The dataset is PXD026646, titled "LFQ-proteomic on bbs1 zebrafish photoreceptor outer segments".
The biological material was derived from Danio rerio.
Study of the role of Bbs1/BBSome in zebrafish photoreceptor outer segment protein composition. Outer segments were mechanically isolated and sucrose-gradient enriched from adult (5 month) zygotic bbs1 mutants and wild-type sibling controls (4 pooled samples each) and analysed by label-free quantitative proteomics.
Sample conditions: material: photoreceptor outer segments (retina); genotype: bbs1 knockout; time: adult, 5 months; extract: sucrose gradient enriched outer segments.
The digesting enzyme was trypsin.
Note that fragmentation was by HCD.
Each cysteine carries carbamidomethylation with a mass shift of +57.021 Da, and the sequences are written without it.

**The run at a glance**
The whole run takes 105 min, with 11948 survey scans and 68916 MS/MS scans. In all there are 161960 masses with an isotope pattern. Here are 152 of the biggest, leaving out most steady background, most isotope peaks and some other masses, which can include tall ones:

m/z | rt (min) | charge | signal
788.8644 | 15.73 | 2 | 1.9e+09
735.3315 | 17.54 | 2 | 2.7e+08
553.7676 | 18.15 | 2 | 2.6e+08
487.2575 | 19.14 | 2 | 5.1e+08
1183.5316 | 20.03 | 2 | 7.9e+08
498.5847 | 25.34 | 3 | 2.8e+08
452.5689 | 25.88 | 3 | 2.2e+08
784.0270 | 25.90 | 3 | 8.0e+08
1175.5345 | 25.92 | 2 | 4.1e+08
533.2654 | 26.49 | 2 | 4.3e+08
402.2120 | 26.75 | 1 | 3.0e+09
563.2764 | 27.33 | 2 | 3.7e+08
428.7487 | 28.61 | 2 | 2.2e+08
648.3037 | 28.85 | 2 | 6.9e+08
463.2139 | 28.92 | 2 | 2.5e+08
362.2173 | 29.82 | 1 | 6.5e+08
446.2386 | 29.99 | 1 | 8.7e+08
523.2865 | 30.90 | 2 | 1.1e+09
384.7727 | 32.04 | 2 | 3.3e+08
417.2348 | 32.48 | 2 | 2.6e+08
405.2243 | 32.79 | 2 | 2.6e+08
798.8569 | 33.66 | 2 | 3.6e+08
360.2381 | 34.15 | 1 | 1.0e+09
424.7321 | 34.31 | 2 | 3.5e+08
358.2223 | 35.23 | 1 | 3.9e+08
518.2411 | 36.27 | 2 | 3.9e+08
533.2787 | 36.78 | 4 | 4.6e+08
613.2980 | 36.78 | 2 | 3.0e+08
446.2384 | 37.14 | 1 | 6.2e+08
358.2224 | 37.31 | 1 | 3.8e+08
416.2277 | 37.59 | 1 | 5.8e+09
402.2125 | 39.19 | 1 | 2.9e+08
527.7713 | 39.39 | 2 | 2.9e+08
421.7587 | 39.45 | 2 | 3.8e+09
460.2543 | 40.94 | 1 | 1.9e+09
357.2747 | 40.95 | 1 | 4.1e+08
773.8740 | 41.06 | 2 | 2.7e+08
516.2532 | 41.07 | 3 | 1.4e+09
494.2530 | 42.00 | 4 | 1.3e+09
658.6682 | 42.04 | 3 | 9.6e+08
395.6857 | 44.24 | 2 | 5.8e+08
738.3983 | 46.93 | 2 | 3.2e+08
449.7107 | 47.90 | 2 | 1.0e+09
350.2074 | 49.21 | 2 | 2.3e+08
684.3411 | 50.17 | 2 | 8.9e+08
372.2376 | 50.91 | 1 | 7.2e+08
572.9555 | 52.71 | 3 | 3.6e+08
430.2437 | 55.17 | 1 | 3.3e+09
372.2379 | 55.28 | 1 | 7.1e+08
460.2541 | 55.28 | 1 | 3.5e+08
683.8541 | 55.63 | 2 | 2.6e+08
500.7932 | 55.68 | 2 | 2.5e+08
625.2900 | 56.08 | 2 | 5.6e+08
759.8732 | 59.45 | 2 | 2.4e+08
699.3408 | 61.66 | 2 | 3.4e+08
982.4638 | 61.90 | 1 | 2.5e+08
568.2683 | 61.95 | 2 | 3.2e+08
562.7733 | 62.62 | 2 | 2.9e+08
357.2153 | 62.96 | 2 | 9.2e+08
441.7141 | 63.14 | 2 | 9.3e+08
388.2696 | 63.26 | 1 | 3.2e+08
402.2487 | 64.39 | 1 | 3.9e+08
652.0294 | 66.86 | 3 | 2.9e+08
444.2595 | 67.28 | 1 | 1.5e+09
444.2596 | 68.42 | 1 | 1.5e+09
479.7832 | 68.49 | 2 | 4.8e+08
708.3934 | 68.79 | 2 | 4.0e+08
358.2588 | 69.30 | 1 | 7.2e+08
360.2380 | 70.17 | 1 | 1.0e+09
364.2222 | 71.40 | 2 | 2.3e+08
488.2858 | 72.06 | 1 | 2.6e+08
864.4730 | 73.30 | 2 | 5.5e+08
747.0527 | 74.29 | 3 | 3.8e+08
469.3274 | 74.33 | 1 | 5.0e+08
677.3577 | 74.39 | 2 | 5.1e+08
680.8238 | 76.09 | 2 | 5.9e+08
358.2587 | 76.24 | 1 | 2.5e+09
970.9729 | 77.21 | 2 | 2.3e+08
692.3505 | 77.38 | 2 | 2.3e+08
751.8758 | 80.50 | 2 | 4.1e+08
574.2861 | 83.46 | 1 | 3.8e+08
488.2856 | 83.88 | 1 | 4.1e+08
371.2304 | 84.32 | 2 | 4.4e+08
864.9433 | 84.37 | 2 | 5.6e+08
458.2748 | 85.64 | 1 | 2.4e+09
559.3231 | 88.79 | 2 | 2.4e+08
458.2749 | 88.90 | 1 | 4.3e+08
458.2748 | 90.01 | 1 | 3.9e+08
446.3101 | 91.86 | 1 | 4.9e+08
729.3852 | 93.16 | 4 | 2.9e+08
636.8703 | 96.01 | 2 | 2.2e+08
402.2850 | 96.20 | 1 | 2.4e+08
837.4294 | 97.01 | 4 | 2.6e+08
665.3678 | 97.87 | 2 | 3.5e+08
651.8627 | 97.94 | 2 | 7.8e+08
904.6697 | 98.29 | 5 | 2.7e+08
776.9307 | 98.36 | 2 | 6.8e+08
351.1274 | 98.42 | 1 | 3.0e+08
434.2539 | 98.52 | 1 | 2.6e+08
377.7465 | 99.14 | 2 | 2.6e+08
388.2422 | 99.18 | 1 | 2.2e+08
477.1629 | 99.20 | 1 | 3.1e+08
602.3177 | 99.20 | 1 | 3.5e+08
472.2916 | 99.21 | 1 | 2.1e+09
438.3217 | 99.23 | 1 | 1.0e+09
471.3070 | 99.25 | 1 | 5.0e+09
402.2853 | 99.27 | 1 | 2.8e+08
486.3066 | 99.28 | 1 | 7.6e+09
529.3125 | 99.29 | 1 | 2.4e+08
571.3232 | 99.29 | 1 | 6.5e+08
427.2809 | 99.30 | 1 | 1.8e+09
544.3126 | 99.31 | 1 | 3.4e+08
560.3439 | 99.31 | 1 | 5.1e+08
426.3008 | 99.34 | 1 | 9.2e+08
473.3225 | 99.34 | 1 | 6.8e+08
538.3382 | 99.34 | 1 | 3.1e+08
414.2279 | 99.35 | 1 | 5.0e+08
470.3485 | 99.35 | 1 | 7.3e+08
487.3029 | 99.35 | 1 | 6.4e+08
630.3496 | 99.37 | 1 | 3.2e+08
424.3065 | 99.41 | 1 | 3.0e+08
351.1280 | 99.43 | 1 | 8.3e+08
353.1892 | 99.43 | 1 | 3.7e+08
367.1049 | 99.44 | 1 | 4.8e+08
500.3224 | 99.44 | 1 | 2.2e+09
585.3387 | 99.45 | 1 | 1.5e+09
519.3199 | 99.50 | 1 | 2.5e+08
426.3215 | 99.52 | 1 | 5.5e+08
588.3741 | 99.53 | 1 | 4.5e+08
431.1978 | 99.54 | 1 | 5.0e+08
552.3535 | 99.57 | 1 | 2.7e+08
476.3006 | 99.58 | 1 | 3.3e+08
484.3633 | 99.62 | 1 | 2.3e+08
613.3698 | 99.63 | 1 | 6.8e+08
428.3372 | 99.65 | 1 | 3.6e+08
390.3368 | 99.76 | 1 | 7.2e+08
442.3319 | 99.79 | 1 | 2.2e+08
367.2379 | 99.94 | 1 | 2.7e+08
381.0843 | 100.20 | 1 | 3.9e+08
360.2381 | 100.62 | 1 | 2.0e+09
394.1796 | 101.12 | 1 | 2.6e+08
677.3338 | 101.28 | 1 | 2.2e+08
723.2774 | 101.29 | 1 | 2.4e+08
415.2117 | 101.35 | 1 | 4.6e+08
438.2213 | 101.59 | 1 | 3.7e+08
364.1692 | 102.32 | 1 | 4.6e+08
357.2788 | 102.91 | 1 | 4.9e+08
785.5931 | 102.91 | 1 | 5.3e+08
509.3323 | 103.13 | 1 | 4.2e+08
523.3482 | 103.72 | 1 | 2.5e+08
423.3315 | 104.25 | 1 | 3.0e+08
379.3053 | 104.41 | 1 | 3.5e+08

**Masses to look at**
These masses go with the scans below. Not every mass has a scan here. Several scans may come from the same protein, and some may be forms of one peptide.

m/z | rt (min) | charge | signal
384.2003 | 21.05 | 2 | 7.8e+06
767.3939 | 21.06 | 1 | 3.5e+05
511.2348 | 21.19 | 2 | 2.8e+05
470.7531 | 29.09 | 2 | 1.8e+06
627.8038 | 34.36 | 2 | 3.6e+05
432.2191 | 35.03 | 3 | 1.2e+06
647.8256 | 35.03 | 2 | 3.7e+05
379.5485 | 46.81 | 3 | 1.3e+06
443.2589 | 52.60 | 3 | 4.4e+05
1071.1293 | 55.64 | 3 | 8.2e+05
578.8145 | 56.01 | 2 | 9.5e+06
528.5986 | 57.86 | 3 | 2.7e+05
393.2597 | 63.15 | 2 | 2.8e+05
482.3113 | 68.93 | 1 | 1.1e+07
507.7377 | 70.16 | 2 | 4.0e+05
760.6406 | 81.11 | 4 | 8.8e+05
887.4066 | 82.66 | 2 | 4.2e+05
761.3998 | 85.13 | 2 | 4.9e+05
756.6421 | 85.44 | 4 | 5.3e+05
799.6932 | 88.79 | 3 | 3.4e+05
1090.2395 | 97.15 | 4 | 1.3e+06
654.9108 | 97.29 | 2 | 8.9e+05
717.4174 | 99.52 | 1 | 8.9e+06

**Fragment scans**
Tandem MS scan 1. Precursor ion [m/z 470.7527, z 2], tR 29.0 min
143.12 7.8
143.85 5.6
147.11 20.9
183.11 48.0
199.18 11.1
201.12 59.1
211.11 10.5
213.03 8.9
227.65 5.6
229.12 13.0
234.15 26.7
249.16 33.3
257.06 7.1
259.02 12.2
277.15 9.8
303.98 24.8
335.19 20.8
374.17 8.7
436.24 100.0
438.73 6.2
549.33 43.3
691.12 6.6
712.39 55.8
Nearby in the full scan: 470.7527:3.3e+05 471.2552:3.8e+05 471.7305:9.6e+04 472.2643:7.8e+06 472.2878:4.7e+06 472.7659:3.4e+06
Candidate sequences:
#1 EVYITTSK [0.99]
Protein: Cytochrome b5 type B (cyb5b, Q6NY41)
Matched peaks:
m/z 436.24: y4
m/z 201.12: a2
m/z 712.39: y6
m/z 549.33: y5
m/z 249.16: internal-YI-CO
m/z 234.15: y2
m/z 147.11: y1
m/z 335.19: y3
m/z 229.12: b2
m/z 211.11: b2-H2O
m/z 277.15: internal-YI
m/z 374.17: b3-H2O

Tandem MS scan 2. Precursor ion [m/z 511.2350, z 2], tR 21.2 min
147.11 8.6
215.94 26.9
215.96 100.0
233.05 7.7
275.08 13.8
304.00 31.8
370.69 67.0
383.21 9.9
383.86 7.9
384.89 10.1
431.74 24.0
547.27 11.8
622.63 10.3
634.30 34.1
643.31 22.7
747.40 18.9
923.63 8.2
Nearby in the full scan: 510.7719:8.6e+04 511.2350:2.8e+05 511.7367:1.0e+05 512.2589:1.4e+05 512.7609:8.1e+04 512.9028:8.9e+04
Candidate sequences:
#1 NCLSAAEEK [0.99]
Protein: Core histone macro-H2A.2 isoform X1 (macroh2a2, A0AC58H129)
Matched peaks:
m/z 634.30: y6
m/z 747.40: y7
m/z 275.08: b2
m/z 547.27: y5
m/z 147.11: y1

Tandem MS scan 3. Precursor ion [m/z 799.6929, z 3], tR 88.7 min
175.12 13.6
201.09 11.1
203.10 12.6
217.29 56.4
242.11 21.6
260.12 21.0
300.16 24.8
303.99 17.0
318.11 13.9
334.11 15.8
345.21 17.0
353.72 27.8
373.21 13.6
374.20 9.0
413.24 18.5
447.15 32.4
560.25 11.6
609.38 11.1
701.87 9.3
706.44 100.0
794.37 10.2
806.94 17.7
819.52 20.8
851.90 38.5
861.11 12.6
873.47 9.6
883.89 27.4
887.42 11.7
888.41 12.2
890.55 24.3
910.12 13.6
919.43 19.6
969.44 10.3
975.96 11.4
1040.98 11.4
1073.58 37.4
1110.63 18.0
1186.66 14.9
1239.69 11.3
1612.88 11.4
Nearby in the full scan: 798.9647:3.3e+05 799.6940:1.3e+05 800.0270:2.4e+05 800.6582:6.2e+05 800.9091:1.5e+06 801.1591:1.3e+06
Candidate sequences:
#1 (+42.01)-AGM(+15.99)ELAPM(+15.99)RPWDDFYPGVDR [0.80]
Protein: PRA1 family protein (arl6ip5b, Q6DGQ9), if the peptide is right
Matched peaks:
m/z 851.90: y14-CH4SO²⁺
m/z 447.15: b4
m/z 883.89: y14²⁺
m/z 919.43: y15²⁺
m/z 318.11: b3
m/z 175.12: y1
m/z 887.42: y15-CH4SO²⁺
m/z 975.96: y16²⁺
Probably mixed in: TTGIVM(+15.99)DSGDGVTHTVPIYEGYALPHAILR, 4+, precursor 800.66. Ions: b2 203.10, b3 260.12, b4 373.21, y5 609.38, y6 706.44, y7 819.52, y8 890.55, y11 1239.69, y14 1612.88

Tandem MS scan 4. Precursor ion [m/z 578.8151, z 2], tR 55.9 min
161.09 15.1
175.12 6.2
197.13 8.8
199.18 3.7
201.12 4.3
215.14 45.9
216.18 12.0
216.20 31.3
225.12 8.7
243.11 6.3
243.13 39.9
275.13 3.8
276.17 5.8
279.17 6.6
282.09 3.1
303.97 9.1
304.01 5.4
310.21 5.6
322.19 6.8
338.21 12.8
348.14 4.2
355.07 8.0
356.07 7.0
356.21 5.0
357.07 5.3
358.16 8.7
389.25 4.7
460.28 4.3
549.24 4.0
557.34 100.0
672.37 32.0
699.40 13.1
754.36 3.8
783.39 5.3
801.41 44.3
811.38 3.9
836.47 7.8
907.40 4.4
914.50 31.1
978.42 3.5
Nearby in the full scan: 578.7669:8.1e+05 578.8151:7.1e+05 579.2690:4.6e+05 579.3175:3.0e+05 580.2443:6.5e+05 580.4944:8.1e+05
Candidate sequences:
#1 ELIEDPALTR [0.99]
Protein: NADH dehydrogenase [ubiquinone] 1 beta subcomplex subunit 4 (ndufb4, Q6PBK0)
Matched peaks:
m/z 557.34: y5
m/z 215.14: a2
m/z 801.41: y7
m/z 243.13: b2
m/z 672.37: y6
m/z 914.50: y8
m/z 338.21: b3-H2O
m/z 358.16: internal-IED
m/z 225.12: b2-H2O
m/z 279.17: y5²⁺
m/z 175.12: y1
m/z 276.17: y2
m/z 783.39: y7-H2O
m/z 389.25: y3
m/z 460.28: y4

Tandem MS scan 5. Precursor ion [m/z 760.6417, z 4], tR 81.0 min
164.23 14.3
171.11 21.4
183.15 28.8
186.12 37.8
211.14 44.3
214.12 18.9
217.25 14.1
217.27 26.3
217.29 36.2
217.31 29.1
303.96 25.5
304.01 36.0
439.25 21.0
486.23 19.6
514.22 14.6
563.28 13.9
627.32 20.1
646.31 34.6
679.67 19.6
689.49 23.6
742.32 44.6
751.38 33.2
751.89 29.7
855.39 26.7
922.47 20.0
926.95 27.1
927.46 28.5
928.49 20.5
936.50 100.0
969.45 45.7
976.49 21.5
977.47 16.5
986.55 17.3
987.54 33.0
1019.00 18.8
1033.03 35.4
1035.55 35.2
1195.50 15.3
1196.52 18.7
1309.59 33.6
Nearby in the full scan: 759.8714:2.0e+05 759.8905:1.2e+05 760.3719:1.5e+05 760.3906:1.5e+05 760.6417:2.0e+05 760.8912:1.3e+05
Candidate sequences:
#1 M(+15.99)HLEGTGINPTPVDLHELQLSLQQHSK via the M+1 peak [0.60]
Protein: NAD kinase 2, mitochondrial (nadk2, A0A8M2B840), if the peptide is right
Matched peaks:
m/z 936.50: y16²⁺
m/z 969.45: b9
m/z 742.32: b7
m/z 1035.55: y18²⁺
m/z 627.32: y5
m/z 977.47: b18-NH3²⁺

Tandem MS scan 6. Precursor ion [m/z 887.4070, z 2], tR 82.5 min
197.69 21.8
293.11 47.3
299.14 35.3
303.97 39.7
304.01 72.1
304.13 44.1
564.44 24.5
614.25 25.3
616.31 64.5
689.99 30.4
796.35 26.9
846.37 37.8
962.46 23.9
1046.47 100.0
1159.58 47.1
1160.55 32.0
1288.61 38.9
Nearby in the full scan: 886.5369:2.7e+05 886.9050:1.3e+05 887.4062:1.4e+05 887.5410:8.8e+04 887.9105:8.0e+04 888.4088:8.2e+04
Candidate sequences:
#1 ASYYEISIDDGPWEK via the M+1 peak [0.90]
Protein: NAD kinase 2, mitochondrial (nadk2, A0A8M2B840)
Matched peaks:
m/z 1046.47: y9
m/z 616.31: y5
m/z 293.11: internal-YE
m/z 1159.58: y10
m/z 304.13: b3-H2O
m/z 1288.61: y11
m/z 846.37: y7
m/z 796.35: b7-H2O
m/z 614.25: b5

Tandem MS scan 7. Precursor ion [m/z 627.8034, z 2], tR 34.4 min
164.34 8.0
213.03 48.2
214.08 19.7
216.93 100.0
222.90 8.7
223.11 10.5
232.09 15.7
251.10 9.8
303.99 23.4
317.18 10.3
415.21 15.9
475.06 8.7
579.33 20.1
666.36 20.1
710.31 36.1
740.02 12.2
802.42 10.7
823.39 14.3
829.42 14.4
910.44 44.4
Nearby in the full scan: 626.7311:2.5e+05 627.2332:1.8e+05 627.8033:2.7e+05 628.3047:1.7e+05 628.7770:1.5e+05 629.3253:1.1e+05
Candidate sequences:
#1 SSGLSICTGTGSK [0.90]
Protein: NAD kinase 2, mitochondrial (nadk2, A0A8M2B840)
Matched peaks:
m/z 910.44: y9
m/z 710.31: y7
m/z 214.08: b3-H2O
m/z 232.09: b3
m/z 823.39: y8

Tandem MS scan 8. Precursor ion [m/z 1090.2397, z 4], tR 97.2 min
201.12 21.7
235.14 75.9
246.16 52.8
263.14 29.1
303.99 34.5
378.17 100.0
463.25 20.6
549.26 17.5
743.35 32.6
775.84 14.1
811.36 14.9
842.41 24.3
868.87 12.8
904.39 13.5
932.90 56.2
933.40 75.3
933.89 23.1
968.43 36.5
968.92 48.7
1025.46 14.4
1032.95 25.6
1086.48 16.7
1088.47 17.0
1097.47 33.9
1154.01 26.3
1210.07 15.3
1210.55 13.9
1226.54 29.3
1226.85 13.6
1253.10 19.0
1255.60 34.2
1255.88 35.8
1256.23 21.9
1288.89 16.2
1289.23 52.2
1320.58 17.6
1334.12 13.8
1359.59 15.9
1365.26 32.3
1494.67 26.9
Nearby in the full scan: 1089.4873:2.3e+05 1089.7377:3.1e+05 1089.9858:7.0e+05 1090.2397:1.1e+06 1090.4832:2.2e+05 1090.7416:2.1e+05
Candidate sequences:
#1 VYDITSFM(+15.99)EEHPGGEEVLLEQ(+0.98)AGADATESFEDVGHSTDAR via the M+2 peak [0.45]
#2 VYDITSFM(+15.99)EEHPGGEEVLLEQAGADATESFEDVGHSTDAR via the M+3 peak [0.40]
A deamidated peptide is hard to tell from a heavier isotope of the unmodified one.
Protein: Cytochrome b5 type B (cyb5b, Q6NY41)
Matched peaks (first sequence):
m/z 378.17: b3
m/z 235.14: a2
m/z 933.40: y18²⁺ M+1
m/z 932.90: y18²⁺
m/z 246.16: y2
m/z 1289.23: y36³⁺
m/z 968.92: b17²⁺
m/z 968.43: y19²⁺
m/z 1097.47: y21²⁺
m/z 743.35: y7
m/z 1365.26: y38³⁺
m/z 1226.54: y34³⁺
m/z 263.14: b2
m/z 1494.67: y29²⁺
m/z 1154.01: y22²⁺
m/z 1032.95: y20²⁺
m/z 842.41: y8
m/z 1320.58: y12
m/z 549.26: y5
m/z 1088.47: y21-H2O²⁺
m/z 1086.48: y10
m/z 1359.59: b25-NH3²⁺
m/z 811.36: y15²⁺
m/z 1025.46: b18²⁺
m/z 775.84: y14²⁺
m/z 1210.55: y23²⁺
m/z 904.39: y17²⁺
m/z 868.87: y16²⁺

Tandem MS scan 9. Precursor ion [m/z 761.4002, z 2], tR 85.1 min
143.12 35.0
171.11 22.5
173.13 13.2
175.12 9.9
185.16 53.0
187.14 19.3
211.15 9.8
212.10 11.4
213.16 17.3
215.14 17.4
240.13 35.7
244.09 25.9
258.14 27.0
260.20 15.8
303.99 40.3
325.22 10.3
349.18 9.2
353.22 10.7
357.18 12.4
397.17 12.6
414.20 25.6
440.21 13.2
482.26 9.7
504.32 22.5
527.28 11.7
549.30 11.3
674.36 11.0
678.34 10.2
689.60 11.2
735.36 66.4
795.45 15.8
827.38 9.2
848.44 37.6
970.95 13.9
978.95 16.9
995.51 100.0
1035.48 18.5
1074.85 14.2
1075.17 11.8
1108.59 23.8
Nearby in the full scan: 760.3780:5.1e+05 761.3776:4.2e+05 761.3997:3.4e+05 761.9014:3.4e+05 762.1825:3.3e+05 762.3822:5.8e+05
Candidate sequences:
#1 GLNEIFIGESLSSR [0.99]
Protein: NAD kinase 2, mitochondrial (nadk2, A0A8M2B840)
Matched peaks:
m/z 995.51: y9
m/z 735.36: y7
m/z 848.44: y8
m/z 143.12: a2
m/z 244.09: internal-NE
m/z 414.20: b4
m/z 1108.59: y10
m/z 171.11: b2
m/z 397.17: b4-NH3
m/z 357.18: internal-LNE
m/z 527.28: b5
m/z 549.30: y5
m/z 674.36: b6
m/z 678.34: y6
m/z 175.12: y1
m/z 349.18: y3

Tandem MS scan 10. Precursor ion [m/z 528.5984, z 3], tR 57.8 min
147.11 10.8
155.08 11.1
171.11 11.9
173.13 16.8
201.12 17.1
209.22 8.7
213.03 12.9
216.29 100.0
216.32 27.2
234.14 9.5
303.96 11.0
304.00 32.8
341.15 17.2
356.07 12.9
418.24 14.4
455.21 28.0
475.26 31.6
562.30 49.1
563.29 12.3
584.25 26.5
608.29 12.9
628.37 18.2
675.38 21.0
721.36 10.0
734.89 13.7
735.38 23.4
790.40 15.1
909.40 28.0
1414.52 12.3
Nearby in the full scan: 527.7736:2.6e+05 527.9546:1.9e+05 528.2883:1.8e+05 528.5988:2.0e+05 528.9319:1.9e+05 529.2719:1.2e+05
Candidate sequences:
#1 PAYHDPLDLSGGVSR [0.99]
Protein: Family with sequence similarity 171 member A2b (fam171a2b, E7F922)
Matched peaks:
m/z 562.30: y6
m/z 475.26: y5
m/z 455.21: b8²⁺
m/z 909.40: b8
m/z 584.25: b5
m/z 675.38: y7
m/z 341.15: b6²⁺
m/z 790.40: y8
m/z 418.24: y4

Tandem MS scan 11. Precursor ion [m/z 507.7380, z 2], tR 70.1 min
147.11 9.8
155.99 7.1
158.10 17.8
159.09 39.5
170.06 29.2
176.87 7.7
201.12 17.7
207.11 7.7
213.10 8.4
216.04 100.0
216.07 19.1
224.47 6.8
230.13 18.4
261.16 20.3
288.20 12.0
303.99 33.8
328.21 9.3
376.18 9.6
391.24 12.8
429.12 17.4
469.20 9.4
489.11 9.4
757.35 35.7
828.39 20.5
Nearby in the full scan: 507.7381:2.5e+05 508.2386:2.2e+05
Candidate sequences:
#1 WASFFDNK [0.99]
Protein: Disintegrin and metalloproteinase domain-containing protein 10 (adam10a, A0A1D5NT24)
Matched peaks:
m/z 159.09: imm W
m/z 757.35: y6
m/z 828.39: y7
m/z 261.16: y2
m/z 230.13: a2
m/z 147.11: y1
m/z 376.18: y3

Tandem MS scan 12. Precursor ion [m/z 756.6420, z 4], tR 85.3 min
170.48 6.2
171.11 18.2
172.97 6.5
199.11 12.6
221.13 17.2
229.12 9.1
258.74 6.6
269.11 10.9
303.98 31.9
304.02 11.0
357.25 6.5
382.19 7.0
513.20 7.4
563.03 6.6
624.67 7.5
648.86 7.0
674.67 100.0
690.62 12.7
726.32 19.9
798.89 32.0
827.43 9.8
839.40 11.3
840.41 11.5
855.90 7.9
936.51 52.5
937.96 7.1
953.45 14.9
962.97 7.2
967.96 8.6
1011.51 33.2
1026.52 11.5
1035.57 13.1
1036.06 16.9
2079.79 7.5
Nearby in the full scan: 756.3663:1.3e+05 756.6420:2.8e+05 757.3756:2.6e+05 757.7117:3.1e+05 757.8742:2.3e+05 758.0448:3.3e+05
Candidate sequences:
#1 MHLEGTGINPTPVDLHELQLSLQQHSK via the M+1 peak [0.90]
Protein: NAD kinase 2, mitochondrial (nadk2, A0A8M2B840)
Matched peaks:
m/z 936.51: y16²⁺
m/z 726.32: b7
m/z 953.45: b9
m/z 1035.57: y18²⁺
m/z 839.40: b8
m/z 269.11: b2
m/z 827.43: y7
m/z 624.67: y16³⁺
m/z 382.19: b3

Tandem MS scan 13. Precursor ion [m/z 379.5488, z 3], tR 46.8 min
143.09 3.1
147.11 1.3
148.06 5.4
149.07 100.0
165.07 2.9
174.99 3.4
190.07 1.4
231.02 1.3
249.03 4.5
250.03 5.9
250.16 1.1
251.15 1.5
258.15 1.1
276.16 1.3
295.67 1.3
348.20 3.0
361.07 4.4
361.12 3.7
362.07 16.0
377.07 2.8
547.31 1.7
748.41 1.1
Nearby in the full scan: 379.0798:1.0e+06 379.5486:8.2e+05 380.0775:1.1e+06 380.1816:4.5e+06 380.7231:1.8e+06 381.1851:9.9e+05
Candidate sequences:
#1 PLHLEASLEK [0.90]
Protein: S-arrestin (saga, Q6NUV2)
Matched peaks:
m/z 348.20: b3
m/z 547.31: y5
m/z 147.11: y1
m/z 295.67: b5²⁺
m/z 276.16: y2
m/z 258.15: y2-H2O

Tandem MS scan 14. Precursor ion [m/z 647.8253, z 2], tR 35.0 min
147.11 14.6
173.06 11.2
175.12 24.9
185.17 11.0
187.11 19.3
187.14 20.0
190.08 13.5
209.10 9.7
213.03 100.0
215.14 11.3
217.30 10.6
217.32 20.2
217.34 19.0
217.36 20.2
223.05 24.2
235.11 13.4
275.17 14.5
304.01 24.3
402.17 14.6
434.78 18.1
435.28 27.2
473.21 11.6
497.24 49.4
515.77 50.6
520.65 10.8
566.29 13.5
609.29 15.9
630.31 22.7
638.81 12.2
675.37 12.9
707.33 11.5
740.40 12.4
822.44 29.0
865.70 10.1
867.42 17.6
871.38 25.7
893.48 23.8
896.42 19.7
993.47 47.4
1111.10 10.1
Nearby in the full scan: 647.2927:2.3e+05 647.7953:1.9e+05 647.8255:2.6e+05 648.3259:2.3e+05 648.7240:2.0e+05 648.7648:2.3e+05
Candidate sequences:
#1 YTHAFSEALQK [0.99]
Protein: NAD kinase 2, mitochondrial (nadk2, A0A8M2B840)
Matched peaks:
m/z 515.77: y9²⁺
m/z 822.44: y7
m/z 893.48: y8
m/z 402.17: b3
m/z 147.11: y1
m/z 275.17: y2
m/z 566.29: y10²⁺
m/z 675.37: y6
m/z 638.81: precursor-H2O²⁺
m/z 473.21: b4

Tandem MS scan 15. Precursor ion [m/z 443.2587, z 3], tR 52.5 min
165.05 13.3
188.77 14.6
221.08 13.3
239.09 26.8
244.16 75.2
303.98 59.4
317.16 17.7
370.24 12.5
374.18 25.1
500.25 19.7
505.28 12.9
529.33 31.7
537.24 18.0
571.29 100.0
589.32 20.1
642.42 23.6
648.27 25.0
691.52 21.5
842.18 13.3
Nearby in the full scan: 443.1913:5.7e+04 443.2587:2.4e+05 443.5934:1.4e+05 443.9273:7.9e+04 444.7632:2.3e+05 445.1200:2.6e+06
Candidate sequences:
#1 EYKPAPLATLPK [0.90]
Protein: NADH dehydrogenase [ubiquinone] 1 beta subcomplex subunit 4 (ndufb4, Q6PBK0)
Matched peaks:
m/z 571.29: b5-H2O
m/z 244.16: y2
m/z 529.33: y5
m/z 642.42: y6
m/z 500.25: b4-H2O
m/z 370.24: y7²⁺

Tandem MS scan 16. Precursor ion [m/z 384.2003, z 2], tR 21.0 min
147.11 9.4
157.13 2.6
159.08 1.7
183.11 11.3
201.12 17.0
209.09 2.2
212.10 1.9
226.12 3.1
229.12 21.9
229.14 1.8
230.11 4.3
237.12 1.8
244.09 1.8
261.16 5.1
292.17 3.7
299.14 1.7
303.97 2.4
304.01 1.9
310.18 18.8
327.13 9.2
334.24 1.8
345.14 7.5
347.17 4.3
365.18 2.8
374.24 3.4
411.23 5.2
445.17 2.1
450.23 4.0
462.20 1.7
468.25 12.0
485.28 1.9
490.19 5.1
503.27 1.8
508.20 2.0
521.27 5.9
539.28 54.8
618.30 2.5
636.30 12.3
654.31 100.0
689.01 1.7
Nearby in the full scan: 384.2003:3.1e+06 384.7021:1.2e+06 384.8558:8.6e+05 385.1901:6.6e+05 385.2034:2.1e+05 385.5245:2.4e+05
Candidate sequences:
#1 IDAGTYK [0.99]
Protein: NADH dehydrogenase [ubiquinone] 1 beta subcomplex subunit 4 (ndufb4, Q6PBK0)
Matched peaks:
m/z 654.31: y6
m/z 539.28: y5
m/z 229.12: b2
m/z 310.18: y2
m/z 201.12: a2
m/z 636.30: y6-H2O
m/z 468.25: y4
m/z 147.11: y1
m/z 345.14: internal-DAGT
m/z 521.27: y5-H2O
m/z 411.23: y3
m/z 230.11: internal-AGT
m/z 450.23: y4-H2O
m/z 292.17: y2-H2O
m/z 212.10: internal-AGT-H2O
m/z 244.09: internal-DAG
m/z 159.08: internal-GT

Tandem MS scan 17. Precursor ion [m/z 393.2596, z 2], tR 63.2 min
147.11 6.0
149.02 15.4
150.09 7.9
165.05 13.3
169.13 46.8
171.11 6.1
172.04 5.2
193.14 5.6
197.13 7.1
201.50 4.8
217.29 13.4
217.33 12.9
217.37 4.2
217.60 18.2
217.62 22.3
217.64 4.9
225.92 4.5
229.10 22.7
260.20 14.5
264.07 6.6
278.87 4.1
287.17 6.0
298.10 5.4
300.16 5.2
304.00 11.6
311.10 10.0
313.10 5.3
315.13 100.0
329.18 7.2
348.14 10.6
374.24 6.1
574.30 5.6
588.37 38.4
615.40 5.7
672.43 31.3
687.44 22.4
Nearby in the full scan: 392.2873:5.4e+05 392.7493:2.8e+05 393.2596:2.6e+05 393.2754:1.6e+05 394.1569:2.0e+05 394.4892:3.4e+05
Candidate sequences:
#1 IGEILLK [0.80]
Protein: Heterogeneous nuclear ribonucleoprotein K, like isoform X1 (hnrpkl, A0AC58JIA3) (or a close relative), if the peptide is right
Matched peaks:
m/z 672.43: y6
m/z 260.20: y2
m/z 171.11: b2
m/z 147.11: y1
m/z 615.40: y5
m/z 300.16: b3

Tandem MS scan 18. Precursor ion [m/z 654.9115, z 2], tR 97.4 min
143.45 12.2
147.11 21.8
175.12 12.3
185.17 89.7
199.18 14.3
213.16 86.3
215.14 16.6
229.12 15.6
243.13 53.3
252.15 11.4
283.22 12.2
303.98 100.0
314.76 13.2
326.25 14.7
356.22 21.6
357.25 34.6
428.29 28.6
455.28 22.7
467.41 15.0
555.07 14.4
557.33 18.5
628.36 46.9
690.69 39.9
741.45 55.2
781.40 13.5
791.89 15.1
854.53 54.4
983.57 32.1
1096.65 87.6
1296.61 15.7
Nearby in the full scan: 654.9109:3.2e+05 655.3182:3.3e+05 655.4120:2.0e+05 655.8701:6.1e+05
Candidate sequences:
#1 VILELIAEAPIK [0.99]
Protein: Heterogeneous nuclear ribonucleoprotein K, like isoform X1 (hnrpkl, A0AC58JIA3)
Matched peaks:
m/z 185.17: a2
m/z 1096.65: y10
m/z 213.16: b2
m/z 741.45: y7
m/z 854.53: y8
m/z 243.13: internal-LE
m/z 628.36: y6
m/z 357.25: y3
m/z 983.57: y9
m/z 428.29: y4
m/z 455.28: b4
m/z 147.11: y1
m/z 356.22: internal-ILE
m/z 557.33: y5
m/z 215.14: internal-LE-CO
m/z 326.25: b3

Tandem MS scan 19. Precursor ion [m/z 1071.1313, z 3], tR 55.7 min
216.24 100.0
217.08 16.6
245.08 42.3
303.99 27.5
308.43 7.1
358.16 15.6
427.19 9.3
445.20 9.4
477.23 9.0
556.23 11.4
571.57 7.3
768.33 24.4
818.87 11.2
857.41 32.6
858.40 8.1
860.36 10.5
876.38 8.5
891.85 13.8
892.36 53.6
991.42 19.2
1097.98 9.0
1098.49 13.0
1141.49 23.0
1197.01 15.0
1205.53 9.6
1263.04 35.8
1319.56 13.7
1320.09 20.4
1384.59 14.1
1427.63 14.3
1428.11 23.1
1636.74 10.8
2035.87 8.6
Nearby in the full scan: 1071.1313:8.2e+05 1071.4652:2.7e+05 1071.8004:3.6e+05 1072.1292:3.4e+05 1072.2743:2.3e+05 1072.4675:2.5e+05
Candidate sequences:
#1 DELSELDQSNVTEDTPEGEEHPPADSENK [0.99]
Protein: SERPINE1 mRNA-binding protein 1 isoform X1 (serbp1a, F1Q5Q3)
Matched peaks:
m/z 245.08: b2
m/z 1263.04: y23²⁺
m/z 857.41: y8
m/z 768.33: y14²⁺
m/z 1141.49: y21²⁺
m/z 991.42: y18²⁺
m/z 217.08: a2
m/z 358.16: b3
m/z 1197.01: y22-NH3²⁺
m/z 1427.63: y26²⁺
m/z 1319.56: y24²⁺
m/z 556.23: b5-H2O
m/z 818.87: y15²⁺
m/z 1636.74: y15
m/z 1205.53: y22²⁺
m/z 445.20: b4
m/z 427.19: b4-H2O
m/z 1097.98: y20²⁺
m/z 477.23: y4
m/z 876.38: y16²⁺

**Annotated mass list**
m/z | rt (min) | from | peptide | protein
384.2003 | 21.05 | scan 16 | IDAGTYK | ndufb4
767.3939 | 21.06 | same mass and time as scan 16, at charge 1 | IDAGTYK | ndufb4
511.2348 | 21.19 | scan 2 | NCLSAAEEK | macroh2a2
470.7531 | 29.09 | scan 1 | EVYITTSK | cyb5b
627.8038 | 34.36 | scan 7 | SSGLSICTGTGSK | nadk2
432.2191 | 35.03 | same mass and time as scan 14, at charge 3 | YTHAFSEALQK | nadk2
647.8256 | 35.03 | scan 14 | YTHAFSEALQK | nadk2
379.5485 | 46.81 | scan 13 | PLHLEASLEK | saga
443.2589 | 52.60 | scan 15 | EYKPAPLATLPK | ndufb4
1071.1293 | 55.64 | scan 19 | DELSELDQSNVTEDTPEGEEHPPADSENK | serbp1a
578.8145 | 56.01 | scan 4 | ELIEDPALTR | ndufb4
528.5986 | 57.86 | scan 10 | PAYHDPLDLSGGVSR | fam171a2b
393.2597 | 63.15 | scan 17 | IGEILLK (uncertain) | hnrpkl (or a close relative), if the peptide is right
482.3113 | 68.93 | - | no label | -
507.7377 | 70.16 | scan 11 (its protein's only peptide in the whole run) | WASFFDNK | adam10a (rests on one peptide)
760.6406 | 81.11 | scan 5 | M(+15.99)HLEGTGINPTPVDLHELQLSLQQHSK via the M+1 peak (uncertain) | nadk2, if the peptide is right
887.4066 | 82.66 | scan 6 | ASYYEISIDDGPWEK via the M+1 peak | nadk2
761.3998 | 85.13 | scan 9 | GLNEIFIGESLSSR | nadk2
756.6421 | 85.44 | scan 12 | MHLEGTGINPTPVDLHELQLSLQQHSK via the M+1 peak | nadk2
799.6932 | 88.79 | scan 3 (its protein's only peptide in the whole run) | (+42.01)-AGM(+15.99)ELAPM(+15.99)RPWDDFYPGVDR (uncertain) | arl6ip5b, if the peptide is right (rests on one peptide)
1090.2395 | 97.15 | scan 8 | VYDITSFM(+15.99)EEHPGGEEVLLEQ(+0.98)AGADATESFEDVGHSTDAR via the M+2 peak (uncertain) | cyb5b
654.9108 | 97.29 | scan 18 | VILELIAEAPIK | hnrpkl
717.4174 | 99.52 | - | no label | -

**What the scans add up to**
- Scans 1 and 8: 2 peptides of Cytochrome b5 type B (cyb5b, Q6NY41). These scans cover residues 52-91 and 114-121 of its 153 residues.
- Scans 4, 15 and 16: 3 peptides of NADH dehydrogenase [ubiquinone] 1 beta subcomplex subunit 4 (ndufb4, Q6PBK0). These scans cover residues 6-17, 60-69 and 117-123 of its 130 residues.
- Scans 6, 7, 9, 12 and 14: 5 peptides of NAD kinase 2, mitochondrial (nadk2, A0A8M2B840). These scans cover residues 184-194, 210-236, 263-276, 293-307 and 310-322 of its 446 residues. Scan 5 may belong here too.